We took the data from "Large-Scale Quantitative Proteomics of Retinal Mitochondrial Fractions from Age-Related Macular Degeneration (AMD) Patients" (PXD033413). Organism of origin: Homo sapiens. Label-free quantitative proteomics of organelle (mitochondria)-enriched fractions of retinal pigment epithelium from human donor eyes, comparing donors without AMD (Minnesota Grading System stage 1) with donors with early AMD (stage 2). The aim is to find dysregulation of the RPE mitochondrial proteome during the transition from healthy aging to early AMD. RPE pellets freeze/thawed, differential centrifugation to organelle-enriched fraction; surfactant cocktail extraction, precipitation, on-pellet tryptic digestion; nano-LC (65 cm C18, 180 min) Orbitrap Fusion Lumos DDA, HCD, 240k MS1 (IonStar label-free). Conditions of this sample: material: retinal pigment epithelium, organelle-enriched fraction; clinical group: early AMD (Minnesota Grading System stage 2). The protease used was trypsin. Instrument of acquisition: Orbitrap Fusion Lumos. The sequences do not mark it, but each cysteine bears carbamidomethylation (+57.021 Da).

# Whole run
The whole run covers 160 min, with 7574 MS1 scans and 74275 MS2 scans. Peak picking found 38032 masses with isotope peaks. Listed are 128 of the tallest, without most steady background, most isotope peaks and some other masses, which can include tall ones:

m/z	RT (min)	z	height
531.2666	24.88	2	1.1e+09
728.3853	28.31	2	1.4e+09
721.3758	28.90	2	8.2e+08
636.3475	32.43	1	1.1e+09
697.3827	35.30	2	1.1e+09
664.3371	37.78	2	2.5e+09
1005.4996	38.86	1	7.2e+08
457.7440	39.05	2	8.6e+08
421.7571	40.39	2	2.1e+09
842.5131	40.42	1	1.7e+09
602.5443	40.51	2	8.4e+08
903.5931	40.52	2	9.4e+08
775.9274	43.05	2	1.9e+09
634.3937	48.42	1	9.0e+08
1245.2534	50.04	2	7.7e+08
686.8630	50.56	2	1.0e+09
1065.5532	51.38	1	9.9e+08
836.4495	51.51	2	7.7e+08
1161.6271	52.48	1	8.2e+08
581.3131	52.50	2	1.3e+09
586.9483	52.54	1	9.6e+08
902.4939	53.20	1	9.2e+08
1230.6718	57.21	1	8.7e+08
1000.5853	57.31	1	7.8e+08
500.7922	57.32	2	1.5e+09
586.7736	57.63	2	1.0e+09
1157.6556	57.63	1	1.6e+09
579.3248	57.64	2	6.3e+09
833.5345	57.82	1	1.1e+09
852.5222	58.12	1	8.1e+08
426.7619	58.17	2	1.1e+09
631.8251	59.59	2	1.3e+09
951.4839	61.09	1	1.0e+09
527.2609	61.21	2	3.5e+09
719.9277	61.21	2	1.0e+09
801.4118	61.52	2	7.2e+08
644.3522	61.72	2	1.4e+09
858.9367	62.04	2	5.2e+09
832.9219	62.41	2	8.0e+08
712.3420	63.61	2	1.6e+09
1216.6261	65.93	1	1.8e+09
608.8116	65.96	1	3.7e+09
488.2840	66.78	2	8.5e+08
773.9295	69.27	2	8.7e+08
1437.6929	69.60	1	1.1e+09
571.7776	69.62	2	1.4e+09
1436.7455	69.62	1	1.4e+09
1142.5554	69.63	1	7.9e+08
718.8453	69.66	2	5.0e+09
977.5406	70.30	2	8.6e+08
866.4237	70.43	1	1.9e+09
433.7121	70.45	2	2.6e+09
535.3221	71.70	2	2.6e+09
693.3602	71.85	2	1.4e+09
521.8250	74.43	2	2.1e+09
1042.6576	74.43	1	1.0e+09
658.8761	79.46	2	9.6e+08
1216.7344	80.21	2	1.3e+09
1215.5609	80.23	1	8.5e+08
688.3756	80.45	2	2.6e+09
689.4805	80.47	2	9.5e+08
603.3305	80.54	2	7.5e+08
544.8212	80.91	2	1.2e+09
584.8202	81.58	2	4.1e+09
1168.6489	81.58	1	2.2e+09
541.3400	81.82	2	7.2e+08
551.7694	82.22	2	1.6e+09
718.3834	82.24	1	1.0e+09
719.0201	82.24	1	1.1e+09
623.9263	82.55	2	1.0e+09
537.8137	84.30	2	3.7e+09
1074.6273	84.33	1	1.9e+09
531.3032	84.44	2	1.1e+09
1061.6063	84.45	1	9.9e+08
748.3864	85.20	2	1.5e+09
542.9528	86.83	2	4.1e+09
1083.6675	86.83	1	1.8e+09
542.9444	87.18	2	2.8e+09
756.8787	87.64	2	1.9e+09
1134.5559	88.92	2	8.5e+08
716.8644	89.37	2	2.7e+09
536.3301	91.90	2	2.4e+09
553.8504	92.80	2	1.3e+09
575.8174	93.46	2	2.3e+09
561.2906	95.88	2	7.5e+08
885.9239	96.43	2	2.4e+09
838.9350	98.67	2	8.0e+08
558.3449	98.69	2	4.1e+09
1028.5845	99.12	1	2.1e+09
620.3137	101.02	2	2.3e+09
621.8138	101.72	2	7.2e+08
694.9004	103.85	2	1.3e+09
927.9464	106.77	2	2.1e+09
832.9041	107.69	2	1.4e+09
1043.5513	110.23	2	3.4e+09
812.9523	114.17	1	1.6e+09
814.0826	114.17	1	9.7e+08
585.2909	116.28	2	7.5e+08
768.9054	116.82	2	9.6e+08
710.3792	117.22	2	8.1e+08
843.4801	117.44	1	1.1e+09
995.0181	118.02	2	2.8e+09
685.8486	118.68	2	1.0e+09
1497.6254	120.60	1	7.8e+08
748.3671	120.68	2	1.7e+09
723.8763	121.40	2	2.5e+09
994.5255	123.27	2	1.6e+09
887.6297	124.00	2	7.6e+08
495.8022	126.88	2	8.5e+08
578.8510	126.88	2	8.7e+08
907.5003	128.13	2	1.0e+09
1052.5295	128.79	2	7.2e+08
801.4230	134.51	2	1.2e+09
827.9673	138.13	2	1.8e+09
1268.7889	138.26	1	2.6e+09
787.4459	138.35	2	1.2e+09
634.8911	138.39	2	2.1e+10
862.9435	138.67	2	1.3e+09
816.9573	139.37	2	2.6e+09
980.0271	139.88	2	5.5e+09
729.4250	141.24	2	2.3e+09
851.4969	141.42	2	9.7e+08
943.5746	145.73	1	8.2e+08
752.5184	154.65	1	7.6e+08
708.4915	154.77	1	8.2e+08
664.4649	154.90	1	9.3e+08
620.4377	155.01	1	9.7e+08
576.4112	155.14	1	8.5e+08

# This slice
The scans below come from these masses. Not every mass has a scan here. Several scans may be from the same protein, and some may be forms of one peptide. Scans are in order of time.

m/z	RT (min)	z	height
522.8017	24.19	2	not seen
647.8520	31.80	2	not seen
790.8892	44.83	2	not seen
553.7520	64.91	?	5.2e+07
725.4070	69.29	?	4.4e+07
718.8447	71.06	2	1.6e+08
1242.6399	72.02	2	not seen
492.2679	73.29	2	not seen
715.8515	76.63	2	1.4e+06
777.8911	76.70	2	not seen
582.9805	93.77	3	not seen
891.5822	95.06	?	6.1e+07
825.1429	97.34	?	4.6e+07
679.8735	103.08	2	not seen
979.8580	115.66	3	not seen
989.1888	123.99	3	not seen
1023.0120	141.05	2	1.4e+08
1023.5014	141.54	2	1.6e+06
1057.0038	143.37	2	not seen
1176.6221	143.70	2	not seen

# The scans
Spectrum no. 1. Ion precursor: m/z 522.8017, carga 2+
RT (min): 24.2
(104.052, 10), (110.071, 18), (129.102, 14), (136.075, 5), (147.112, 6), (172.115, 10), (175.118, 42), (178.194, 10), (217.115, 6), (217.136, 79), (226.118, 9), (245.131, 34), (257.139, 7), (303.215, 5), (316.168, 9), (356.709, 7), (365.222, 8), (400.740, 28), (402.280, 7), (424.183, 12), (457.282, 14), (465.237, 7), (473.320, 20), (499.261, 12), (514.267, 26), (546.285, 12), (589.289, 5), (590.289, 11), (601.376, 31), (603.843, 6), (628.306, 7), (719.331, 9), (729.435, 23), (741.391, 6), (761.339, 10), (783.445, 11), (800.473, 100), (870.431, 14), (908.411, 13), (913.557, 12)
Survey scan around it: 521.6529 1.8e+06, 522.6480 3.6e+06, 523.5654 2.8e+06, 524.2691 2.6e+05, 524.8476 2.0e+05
Ions assigned: 175.118 = y1 | 303.215 = y2 | 402.280 = y3 | 473.320 = y4 | 601.376 = y5 | 729.435 = y6 | 365.222 = y6++ | 800.473 = y7 | 400.740 = y7++ | 913.557 = y8 | 457.282 = y8++ | 245.131 = b2 | 316.168 = b3 | 356.709 = y6-NH3++ | 783.445 = y7-NH3 | 217.136 = a2 | 104.052 = Imm-M
Interpretation: MLAQQAVKR
Posterior probability: 99%
Could also be: nothing close
Protein: Dolichyl-diphosphooligosaccharide--protein glycosyltransferase subunit 2 (RPN2, P04844)

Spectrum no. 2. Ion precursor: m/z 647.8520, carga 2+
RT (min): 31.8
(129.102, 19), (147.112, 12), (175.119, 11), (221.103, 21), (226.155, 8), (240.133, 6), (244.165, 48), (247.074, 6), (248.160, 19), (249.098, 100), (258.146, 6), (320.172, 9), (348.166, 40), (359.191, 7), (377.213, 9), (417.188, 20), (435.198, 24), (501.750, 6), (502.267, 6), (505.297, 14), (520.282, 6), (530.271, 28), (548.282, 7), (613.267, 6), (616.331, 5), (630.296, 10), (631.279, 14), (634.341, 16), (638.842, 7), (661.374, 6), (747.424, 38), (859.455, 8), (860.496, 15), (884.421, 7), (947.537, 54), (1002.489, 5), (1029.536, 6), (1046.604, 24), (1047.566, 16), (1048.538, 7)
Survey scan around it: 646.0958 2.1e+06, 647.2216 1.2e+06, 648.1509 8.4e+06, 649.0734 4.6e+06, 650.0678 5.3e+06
Ions assigned: 147.112 = y1 | 248.160 = y2 | 505.297 = y4 | 634.341 = y5 | 747.424 = y6 | 947.537 = y8 | 1046.604 = y9 | 249.098 = b2 | 348.166 = b3 | 435.198 = b4 | 548.282 = b5 | 129.102 = y1-H2O | 359.191 = y3-H2O | 616.331 = y5-H2O | 417.188 = b4-H2O | 530.271 = b5-H2O | 1029.536 = b9-H2O | 221.103 = a2 | 320.172 = a3 | 638.842 = parent-H2O++ | 240.133 = internal-EK-H2O | 258.146 = internal-EK
Interpretation: (pyro)-QHVSIIEKETK
Posterior probability: 99%
Could also be: nothing close
Protein: Lanosterol 14-alpha demethylase (CYP51A1, Q16850)

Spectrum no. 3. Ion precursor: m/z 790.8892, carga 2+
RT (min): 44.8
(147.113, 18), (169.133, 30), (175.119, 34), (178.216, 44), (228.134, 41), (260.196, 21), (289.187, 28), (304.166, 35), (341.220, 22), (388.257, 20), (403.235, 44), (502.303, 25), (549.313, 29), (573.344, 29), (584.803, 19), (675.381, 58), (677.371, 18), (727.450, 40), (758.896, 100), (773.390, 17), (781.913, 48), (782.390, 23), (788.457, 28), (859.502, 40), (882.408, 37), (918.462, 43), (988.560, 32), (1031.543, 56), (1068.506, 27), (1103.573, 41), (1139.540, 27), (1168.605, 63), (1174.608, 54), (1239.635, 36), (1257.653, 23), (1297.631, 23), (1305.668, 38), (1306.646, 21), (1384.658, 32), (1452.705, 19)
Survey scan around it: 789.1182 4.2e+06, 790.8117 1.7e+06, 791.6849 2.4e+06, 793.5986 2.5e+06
Ions assigned: 175.119 = y1 | 675.381 = y7 | 788.457 = y8 | 859.502 = y9 | 988.560 = y10 | 1103.573 = y11 | 1174.608 = y12 | 1305.668 = y13 | 1452.705 = y14 | 758.896 = parent-CH4SO++ | 782.390 = parent-NH3++
Interpretation: KM(ox)MADEALGSGLVSR
Posterior probability: 85%
Could also be: KMM(ox)ADEALGSGLVSR (confidence 10%)
Protein: Delta(3,5)-Delta(2,4)-dienoyl-CoA isomerase, mitochondrial (ECH1, Q13011)
Likely also present: AGVLAHLEEERDLK (2+, m/z 790.42): 147.113 = y1 | 228.134 = b3 | 260.196 = y2 | 341.220 = b4 | 549.313 = b6 | 918.462 = y7 | 1031.543 = y8 | 1168.605 = y9 | 1239.635 = y10

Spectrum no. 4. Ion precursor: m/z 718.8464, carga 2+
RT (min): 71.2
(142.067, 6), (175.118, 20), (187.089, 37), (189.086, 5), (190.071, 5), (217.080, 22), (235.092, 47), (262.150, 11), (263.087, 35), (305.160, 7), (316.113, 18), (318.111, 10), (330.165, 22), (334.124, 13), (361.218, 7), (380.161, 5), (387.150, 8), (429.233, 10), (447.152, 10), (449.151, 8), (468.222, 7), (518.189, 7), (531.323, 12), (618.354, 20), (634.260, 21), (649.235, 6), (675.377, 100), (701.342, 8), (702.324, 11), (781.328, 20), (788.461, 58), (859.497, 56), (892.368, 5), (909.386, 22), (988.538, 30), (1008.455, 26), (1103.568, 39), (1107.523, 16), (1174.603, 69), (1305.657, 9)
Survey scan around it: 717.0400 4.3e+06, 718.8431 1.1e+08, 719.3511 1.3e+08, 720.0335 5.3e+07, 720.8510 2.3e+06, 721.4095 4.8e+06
Against scan 3, the neutral mass is about 144.09 Da lighter. The peaks in common include scan 3's y1, y7, y8, y9, y10, y11 and y12.
Ions assigned: 175.118 = y1 | 262.150 = y2 | 361.218 = y3 | 531.323 = y5 | 618.354 = y6 | 675.377 = y7 | 788.461 = y8 | 859.497 = y9 | 988.538 = y10 | 1103.568 = y11 | 1174.603 = y12 | 263.087 = b2 | 334.124 = b3 | 449.151 = b4 | 649.235 = b6 | 316.113 = b3-H2O | 235.092 = a2 | 318.111 = internal-MAD | 387.150 = internal-ADEA | 447.152 = internal-MADE
Interpretation: MMADEALGSGLVSR
Posterior probability: 99%
Could also be: nothing close
Protein: Delta(3,5)-Delta(2,4)-dienoyl-CoA isomerase, mitochondrial (ECH1, Q13011)

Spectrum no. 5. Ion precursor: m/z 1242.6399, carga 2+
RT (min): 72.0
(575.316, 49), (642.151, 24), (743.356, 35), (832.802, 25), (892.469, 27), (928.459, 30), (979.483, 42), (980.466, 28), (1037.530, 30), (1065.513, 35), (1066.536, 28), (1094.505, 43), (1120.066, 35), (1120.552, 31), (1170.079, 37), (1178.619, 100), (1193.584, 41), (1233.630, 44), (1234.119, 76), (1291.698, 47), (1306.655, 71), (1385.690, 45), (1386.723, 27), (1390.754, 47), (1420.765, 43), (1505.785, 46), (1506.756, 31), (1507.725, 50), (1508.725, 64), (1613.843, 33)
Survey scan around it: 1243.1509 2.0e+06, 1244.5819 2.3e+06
Ions assigned: 575.316 = y5 | 979.483 = y8 | 1094.505 = y9 | 1193.584 = y10 | 1306.655 = y11 | 1613.843 = y14 | 743.356 = b7 | 928.459 = b9 | 1065.513 = b10 | 1178.619 = b11 | 1291.698 = b12 | 1390.754 = b13 | 1505.785 = b14 | 1120.066 = b20++ | 1037.530 = a10 | 1233.630 = parent-H2O++ | 1234.119 = parent-NH3++
Interpretation: LGIQTDDKGHIIVDEFQNTNVK
Posterior probability: 90%
Could also be: nothing close
Protein: Glutathione reductase, mitochondrial (GSR, P00390)

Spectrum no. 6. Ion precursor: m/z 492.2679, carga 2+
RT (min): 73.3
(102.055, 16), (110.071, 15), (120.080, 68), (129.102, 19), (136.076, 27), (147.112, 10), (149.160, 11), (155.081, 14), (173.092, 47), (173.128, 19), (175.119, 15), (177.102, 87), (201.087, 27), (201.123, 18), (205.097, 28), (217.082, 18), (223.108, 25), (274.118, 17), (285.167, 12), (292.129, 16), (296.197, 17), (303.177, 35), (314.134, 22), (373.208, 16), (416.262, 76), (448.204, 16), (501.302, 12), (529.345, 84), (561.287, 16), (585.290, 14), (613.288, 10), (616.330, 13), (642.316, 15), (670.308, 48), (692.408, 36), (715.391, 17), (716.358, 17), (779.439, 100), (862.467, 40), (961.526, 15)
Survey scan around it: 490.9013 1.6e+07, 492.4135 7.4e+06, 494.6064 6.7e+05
Ions assigned: 175.119 = y1 | 303.177 = y3 | 416.262 = y4 | 529.345 = y5 | 692.408 = y6 | 779.439 = y7 | 205.097 = b2 | 292.129 = b3 | 285.167 = y3-H2O | 274.118 = b3-H2O | 177.102 = a2 | 120.080 = Imm-F | 136.076 = Imm-Y
Interpretation: GFSYLLAGR
Posterior probability: 99%
Could also be: nothing close
Protein: Peroxisomal membrane protein PEX16 (PEX16, Q9Y5Y5)
Likely also present: AELSLVFVDKPEK (3+, m/z 492.28): 147.112 = y1 | 201.087 = b2 | 373.208 = y3 | 501.302 = y4 | 616.330 = y5 | 862.467 = y7

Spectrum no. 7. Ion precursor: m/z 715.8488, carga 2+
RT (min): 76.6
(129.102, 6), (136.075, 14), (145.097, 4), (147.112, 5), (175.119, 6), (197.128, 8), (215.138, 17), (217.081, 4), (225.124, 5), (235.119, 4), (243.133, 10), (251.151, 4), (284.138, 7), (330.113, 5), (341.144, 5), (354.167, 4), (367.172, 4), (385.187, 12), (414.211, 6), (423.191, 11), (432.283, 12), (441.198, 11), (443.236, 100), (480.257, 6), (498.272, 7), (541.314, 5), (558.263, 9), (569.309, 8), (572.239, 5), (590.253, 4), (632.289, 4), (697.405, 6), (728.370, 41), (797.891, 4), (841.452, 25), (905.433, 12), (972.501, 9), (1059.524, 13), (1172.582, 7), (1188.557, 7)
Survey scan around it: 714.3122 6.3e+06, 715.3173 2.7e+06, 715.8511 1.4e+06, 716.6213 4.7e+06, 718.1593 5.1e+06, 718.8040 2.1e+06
Ions assigned: 175.119 = y1 | 443.236 = y4 | 558.263 = y5 | 728.370 = y7 | 841.452 = y8 | 972.501 = y9 | 1059.524 = y10 | 1188.557 = y11 | 243.133 = b2 | 590.253 = b5 | 225.124 = b2-H2O | 354.167 = b3-H2O | 441.198 = b4-H2O | 572.239 = b5-H2O | 215.138 = a2 | 217.081 = internal-ES
Interpretation: ELESMIGIDPGNR
Posterior probability: 99%
Could also be: nothing close
Protein: D-glutamate cyclase, mitochondrial (DGLUCY, Q7Z3D6)

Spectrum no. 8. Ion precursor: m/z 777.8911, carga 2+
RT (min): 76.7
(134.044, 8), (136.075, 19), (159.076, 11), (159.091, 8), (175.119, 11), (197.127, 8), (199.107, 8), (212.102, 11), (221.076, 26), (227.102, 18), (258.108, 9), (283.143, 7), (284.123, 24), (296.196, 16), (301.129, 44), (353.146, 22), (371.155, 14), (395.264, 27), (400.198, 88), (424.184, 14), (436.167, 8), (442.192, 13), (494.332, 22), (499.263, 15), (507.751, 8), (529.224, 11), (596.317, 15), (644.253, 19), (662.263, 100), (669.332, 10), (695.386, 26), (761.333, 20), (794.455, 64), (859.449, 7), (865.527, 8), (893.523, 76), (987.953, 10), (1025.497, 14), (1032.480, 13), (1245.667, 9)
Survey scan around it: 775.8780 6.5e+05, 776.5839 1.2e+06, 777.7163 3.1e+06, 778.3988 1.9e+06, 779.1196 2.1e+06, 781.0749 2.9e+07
Ions assigned: 134.044 = y1 | 221.076 = y2 | 436.167 = y5 | 662.263 = y7 | 761.333 = y8 | 301.129 = b2 | 400.198 = b3 | 596.317 = b5 | 695.386 = b6 | 794.455 = b7 | 893.523 = b8 | 644.253 = y7-H2O | 1245.667 = b12-H2O | 865.527 = a8 | 159.076 = internal-SA | 197.127 = internal-VP | 199.107 = internal-PE-CO | 227.102 = internal-PE | 284.123 = internal-PEG | 296.196 = internal-VPV | 371.155 = internal-PEGS | 395.264 = internal-VPVV | 442.192 = internal-PEGSA | 494.332 = internal-PVVVV | 529.224 = internal-PEGSAS | 136.075 = Imm-Y
Interpretation: YHVPVVVVPEGSASD
Posterior probability: 99%
Could also be: nothing close
Protein: Dolichyl-diphosphooligosaccharide--protein glycosyltransferase subunit 2 (RPN2, P04844)

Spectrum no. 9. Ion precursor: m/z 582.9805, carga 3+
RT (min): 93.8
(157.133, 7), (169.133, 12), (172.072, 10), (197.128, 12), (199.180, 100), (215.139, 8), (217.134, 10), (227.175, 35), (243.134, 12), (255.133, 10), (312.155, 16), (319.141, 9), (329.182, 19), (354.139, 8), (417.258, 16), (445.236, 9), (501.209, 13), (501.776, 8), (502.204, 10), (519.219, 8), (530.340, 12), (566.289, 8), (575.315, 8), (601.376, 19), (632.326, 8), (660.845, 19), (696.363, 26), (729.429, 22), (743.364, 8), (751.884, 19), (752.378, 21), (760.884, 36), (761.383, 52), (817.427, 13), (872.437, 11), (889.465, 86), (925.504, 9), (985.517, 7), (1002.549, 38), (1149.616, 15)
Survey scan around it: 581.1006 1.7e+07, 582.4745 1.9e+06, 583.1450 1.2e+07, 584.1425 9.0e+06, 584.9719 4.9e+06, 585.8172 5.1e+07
Ions assigned: 417.258 = y3 | 530.340 = y4 | 601.376 = y5 | 729.429 = y6 | 889.465 = y7 | 445.236 = y7++ | 1002.549 = y8 | 501.776 = y8++ | 1149.616 = y9 | 575.315 = y9++ | 660.845 = y11++ | 696.363 = y12++ | 760.884 = y13++ | 817.427 = y14++ | 227.175 = b2 | 872.437 = y7-NH3 | 985.517 = y8-NH3 | 751.884 = y13-H2O++ | 752.378 = y13-NH3++ | 199.180 = a2 | 172.072 = internal-GN | 215.139 = internal-LE-CO | 243.134 = internal-LE | 319.141 = internal-GNF | 761.383 = y13++ M+1
Interpretation: LLEAGNFICQALNRK
Posterior probability: 99%
Could also be: nothing close
Protein: Hydroxymethylglutaryl-CoA lyase, mitochondrial (HMGCL, P35914)

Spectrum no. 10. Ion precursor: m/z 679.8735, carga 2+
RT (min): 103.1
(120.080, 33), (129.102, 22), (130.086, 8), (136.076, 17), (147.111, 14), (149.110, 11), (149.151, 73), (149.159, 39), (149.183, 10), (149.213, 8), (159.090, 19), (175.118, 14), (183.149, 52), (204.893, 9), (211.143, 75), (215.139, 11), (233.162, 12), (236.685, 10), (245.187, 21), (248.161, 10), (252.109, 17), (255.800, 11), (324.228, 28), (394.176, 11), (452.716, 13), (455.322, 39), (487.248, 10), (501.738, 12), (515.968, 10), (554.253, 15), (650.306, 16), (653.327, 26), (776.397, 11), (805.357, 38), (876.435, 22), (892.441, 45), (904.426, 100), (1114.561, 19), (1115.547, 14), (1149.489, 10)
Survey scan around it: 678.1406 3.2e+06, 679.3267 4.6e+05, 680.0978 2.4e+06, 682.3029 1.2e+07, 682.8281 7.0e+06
Ions assigned: no ion series assigned
Interpretation: unidentified

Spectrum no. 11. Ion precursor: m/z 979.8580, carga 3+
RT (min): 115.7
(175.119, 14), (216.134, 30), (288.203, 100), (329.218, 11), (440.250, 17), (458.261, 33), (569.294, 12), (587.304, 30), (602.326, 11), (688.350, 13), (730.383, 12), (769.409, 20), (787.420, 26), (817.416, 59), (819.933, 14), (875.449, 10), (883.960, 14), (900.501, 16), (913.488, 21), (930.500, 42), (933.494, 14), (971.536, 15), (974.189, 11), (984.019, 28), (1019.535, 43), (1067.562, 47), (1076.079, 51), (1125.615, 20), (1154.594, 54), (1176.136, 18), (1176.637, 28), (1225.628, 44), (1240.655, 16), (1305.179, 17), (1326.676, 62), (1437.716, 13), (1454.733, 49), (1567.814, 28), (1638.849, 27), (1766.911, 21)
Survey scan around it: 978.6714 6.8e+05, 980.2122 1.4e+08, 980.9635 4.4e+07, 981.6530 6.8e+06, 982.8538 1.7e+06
Ions assigned: 175.119 = y1 | 288.203 = y2 | 602.326 = y5 | 730.383 = y6 | 817.416 = y7 | 930.500 = y8 | 1067.562 = y9 | 1154.594 = y10 | 1225.628 = y11 | 1326.676 = y12 | 1454.733 = y13 | 1567.814 = y14 | 1638.849 = y15 | 819.933 = y15++ | 1766.911 = y16 | 883.960 = y16++ | 933.494 = y17++ | 984.019 = y18++ | 1019.535 = y19++ | 1076.079 = y20++ | 1125.615 = y21++ | 1176.136 = y22++ | 1240.655 = y23++ | 1305.179 = y24++ | 329.218 = b3 | 458.261 = b4 | 587.304 = b5 | 688.350 = b6 | 787.420 = b7 | 900.501 = b8 | 971.536 = b9 | 1437.716 = y13-NH3 | 875.449 = y16-NH3++ | 440.250 = b4-H2O | 569.294 = b5-H2O | 769.409 = b7-H2O | 974.189 = parent-NH3+++ | 216.134 = internal-SK | 1176.637 = y22++ M+1
Interpretation: LSKEETVLATVQALQTASHLSQQADLR
Posterior probability: 99%
Could also be: nothing close
Protein: Dolichyl-diphosphooligosaccharide--protein glycosyltransferase subunit 2 (RPN2, P04844)

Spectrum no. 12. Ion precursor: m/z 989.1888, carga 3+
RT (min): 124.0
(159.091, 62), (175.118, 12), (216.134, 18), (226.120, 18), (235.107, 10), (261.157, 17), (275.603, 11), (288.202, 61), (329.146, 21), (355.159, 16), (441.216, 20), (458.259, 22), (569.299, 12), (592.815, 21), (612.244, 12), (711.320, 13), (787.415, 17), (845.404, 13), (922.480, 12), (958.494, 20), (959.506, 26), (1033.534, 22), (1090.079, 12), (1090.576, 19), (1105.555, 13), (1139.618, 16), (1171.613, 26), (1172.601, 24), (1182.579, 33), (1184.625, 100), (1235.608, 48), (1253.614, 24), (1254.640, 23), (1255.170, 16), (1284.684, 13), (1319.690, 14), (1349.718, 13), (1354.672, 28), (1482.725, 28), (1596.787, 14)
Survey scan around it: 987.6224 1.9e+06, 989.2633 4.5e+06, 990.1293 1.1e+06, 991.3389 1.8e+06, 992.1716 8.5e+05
Ions assigned: 175.118 = y1 | 288.202 = y2 | 845.404 = y7 | 958.494 = y8 | 1182.579 = y10 | 1253.614 = y11 | 1354.672 = y12 | 1482.725 = y13 | 1033.534 = y19++ | 1090.079 = y20++ | 1139.618 = y21++ | 1254.640 = y23++ | 922.480 = y25+++ | 458.259 = b4 | 787.415 = b7 | 1235.608 = y11-H2O | 569.299 = b5-H2O | 216.134 = internal-SK | 1090.576 = y20++ M+1
Interpretation: LSKEETVLATVQALQTASHLS(fo)QQADLR
Posterior probability: 35%
Could also be: nothing close
Protein: Dolichyl-diphosphooligosaccharide--protein glycosyltransferase subunit 2 (RPN2, P04844), if the peptide is right

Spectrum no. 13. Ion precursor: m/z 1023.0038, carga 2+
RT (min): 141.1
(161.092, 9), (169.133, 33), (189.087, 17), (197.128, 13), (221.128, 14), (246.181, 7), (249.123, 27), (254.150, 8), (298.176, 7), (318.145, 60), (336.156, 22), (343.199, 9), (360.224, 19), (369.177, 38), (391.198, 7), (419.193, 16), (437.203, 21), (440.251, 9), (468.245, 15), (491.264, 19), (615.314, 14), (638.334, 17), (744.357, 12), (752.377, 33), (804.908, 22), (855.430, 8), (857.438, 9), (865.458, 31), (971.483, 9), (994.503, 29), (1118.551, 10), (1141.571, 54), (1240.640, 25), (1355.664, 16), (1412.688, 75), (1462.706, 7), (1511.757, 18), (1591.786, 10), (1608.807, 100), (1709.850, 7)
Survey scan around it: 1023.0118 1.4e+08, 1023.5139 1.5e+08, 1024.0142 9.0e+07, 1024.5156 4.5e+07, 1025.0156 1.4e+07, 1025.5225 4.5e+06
Ions assigned: 246.181 = y2 | 360.224 = y3 | 491.264 = y4 | 638.334 = y5 | 752.377 = y6 | 865.458 = y7 | 994.503 = y8 | 1141.571 = y9 | 1240.640 = y10 | 1355.664 = y11 | 1412.688 = y12 | 1511.757 = y13 | 1608.807 = y14 | 804.908 = y14++ | 1709.850 = y15 | 855.430 = y15++ | 189.087 = b2 | 336.156 = b3 | 437.203 = b4 | 343.199 = y3-NH3 | 1591.786 = y14-NH3 | 318.145 = b3-H2O | 419.193 = b4-H2O | 615.314 = b6-H2O | 161.092 = a2 | 169.133 = internal-PV-CO | 197.128 = internal-PV | 221.128 = internal-FT-CO | 249.123 = internal-FT | 254.150 = internal-PVG | 298.176 = internal-TPV | 369.177 = internal-PVGD | 468.245 = internal-PVGDV
Interpretation: TSFTPVGDVFELNFMNVK
Posterior probability: 99%
Could also be: nothing close
Protein: Dolichyl-diphosphooligosaccharide--protein glycosyltransferase subunit 2 (RPN2, P04844)

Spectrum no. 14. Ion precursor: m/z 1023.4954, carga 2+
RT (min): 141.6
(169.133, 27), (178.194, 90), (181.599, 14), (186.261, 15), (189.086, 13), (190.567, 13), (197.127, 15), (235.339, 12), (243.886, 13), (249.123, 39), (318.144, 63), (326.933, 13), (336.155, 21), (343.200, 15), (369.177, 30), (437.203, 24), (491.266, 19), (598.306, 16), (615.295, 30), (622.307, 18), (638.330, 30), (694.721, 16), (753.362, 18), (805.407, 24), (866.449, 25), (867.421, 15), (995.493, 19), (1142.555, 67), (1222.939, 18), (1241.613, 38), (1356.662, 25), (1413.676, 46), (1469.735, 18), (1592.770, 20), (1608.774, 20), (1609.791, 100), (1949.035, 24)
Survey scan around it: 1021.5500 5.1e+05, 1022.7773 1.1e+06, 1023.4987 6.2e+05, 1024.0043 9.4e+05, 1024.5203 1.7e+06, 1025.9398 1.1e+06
Relative to scan 13, the neutral mass is about 0.98 Da heavier. Shared peaks include that scan's b2, b3, b4, y4 and y5. Shifted by that mass: that scan's y6 to 753.362, y7 to 866.449, y8 to 995.493, y9 to 1142.555, y10 to 1241.613.
Ions assigned: 491.266 = y4 | 638.330 = y5 | 753.362 = y6 | 866.449 = y7 | 995.493 = y8 | 1142.555 = y9 | 1241.613 = y10 | 1356.662 = y11 | 1413.676 = y12 | 1609.791 = y14 | 805.407 = y14++ | 189.086 = b2 | 336.155 = b3 | 437.203 = b4 | 343.200 = y3-NH3 | 1592.770 = y14-NH3 | 318.144 = b3-H2O | 169.133 = internal-PV-CO | 197.127 = internal-PV | 249.123 = internal-FT | 369.177 = internal-PVGD
Interpretation: TSFTPVGDVFELN(deam)FMNVK
Posterior probability: 99%
Could also be: nothing close
Protein: Dolichyl-diphosphooligosaccharide--protein glycosyltransferase subunit 2 (RPN2, P04844)

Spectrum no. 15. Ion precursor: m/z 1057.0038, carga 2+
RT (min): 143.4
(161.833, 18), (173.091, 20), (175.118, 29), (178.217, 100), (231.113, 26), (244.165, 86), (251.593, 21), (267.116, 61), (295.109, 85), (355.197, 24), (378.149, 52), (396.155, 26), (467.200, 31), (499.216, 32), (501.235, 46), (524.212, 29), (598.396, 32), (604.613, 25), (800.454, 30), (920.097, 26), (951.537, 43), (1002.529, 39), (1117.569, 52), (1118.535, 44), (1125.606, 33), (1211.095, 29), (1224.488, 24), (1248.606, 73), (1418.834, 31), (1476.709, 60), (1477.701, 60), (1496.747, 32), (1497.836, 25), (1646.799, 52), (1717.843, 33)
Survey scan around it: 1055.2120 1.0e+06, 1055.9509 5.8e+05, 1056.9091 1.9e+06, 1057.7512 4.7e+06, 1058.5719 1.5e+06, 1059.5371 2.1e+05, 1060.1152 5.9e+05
Ions assigned: 244.165 = y2 | 598.396 = y5 | 800.454 = y7 | 1002.529 = y9 | 1117.569 = y10 | 1248.606 = y11 | 1476.709 = y13 | 1646.799 = y15 | 1717.843 = y16 | 295.109 = b2 | 396.155 = b3 | 467.200 = b4 | 524.212 = b5 | 355.197 = y3-NH3 | 231.113 = b2-CH4SO | 378.149 = b3-H2O | 1224.488 = b11-H2O | 267.116 = a2 | 173.091 = internal-TA | 1477.701 = y13 M+1
Interpretation: M(ox)FTAGIDLMDMASDILQPK
Posterior probability: 99%
Could also be: nothing close
Protein: Delta(3,5)-Delta(2,4)-dienoyl-CoA isomerase, mitochondrial (ECH1, Q13011)

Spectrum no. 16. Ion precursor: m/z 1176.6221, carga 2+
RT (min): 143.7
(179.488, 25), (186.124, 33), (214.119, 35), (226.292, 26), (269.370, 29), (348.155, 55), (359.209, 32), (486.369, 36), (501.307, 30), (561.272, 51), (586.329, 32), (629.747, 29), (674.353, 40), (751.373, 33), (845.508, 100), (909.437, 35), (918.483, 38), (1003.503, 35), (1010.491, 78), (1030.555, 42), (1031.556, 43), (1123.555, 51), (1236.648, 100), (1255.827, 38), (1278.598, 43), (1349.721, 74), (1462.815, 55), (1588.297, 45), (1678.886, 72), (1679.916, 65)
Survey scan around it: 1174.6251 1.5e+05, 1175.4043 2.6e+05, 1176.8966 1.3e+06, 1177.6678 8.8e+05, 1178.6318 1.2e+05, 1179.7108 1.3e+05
Ions assigned: 751.373 = y6 | 909.437 = y8 | 1010.491 = y9 | 1123.555 = y10 | 1236.648 = y11 | 1349.721 = y12 | 1462.815 = y13 | 1678.886 = y15 | 214.119 = b2 | 561.272 = b5 | 674.353 = b6 | 1003.503 = b9 | 186.124 = a2 | 348.155 = internal-FEA
Interpretation: NVFEALSELIILTASHCLHGK
Posterior probability: 99%
Could also be: nothing close
Protein: Lanosterol 14-alpha demethylase (CYP51A1, Q16850)

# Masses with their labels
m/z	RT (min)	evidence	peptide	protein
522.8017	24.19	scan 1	MLAQQAVKR	RPN2
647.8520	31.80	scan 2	(pyro)-QHVSIIEKETK	CYP51A1
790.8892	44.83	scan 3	KM(ox)MADEALGSGLVSR (site uncertain)	ECH1
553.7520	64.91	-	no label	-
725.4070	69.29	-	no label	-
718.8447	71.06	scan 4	MMADEALGSGLVSR	ECH1
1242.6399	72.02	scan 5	LGIQTDDKGHIIVDEFQNTNVK	GSR
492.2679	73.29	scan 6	GFSYLLAGR	PEX16
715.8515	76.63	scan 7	ELESMIGIDPGNR	DGLUCY
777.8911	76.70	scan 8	YHVPVVVVPEGSASD	RPN2
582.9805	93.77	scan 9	LLEAGNFICQALNRK	HMGCL
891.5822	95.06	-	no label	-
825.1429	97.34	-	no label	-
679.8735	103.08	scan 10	no label	-
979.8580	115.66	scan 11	LSKEETVLATVQALQTASHLSQQADLR	RPN2
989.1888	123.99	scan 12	LSKEETVLATVQALQTASHLS(fo)QQADLR (only a guess)	RPN2, if the peptide is right
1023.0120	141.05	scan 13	TSFTPVGDVFELNFMNVK	RPN2
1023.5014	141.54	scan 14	TSFTPVGDVFELN(deam)FMNVK	RPN2
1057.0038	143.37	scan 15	M(ox)FTAGIDLMDMASDILQPK	ECH1
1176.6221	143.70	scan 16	NVFEALSELIILTASHCLHGK	CYP51A1

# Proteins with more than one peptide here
- Scans 1, 8, 11, 13 and 14: 4 peptides of Dolichyl-diphosphooligosaccharide--protein glycosyltransferase subunit 2 (RPN2, P04844). These scans cover residues 152-178, 267-281, 323-340 and 620-628 of its 631 residues. Scan 12 may belong here too.
- Scans 2 and 16: 2 peptides of Lanosterol 14-alpha demethylase (CYP51A1, Q16850). These scans cover residues 176-186 and 199-219 of its 509 residues.
- Scans 3, 4 and 15: 3 peptides of Delta(3,5)-Delta(2,4)-dienoyl-CoA isomerase, mitochondrial (ECH1, Q13011). These scans cover residues 113-131 and 231-245 of its 328 residues.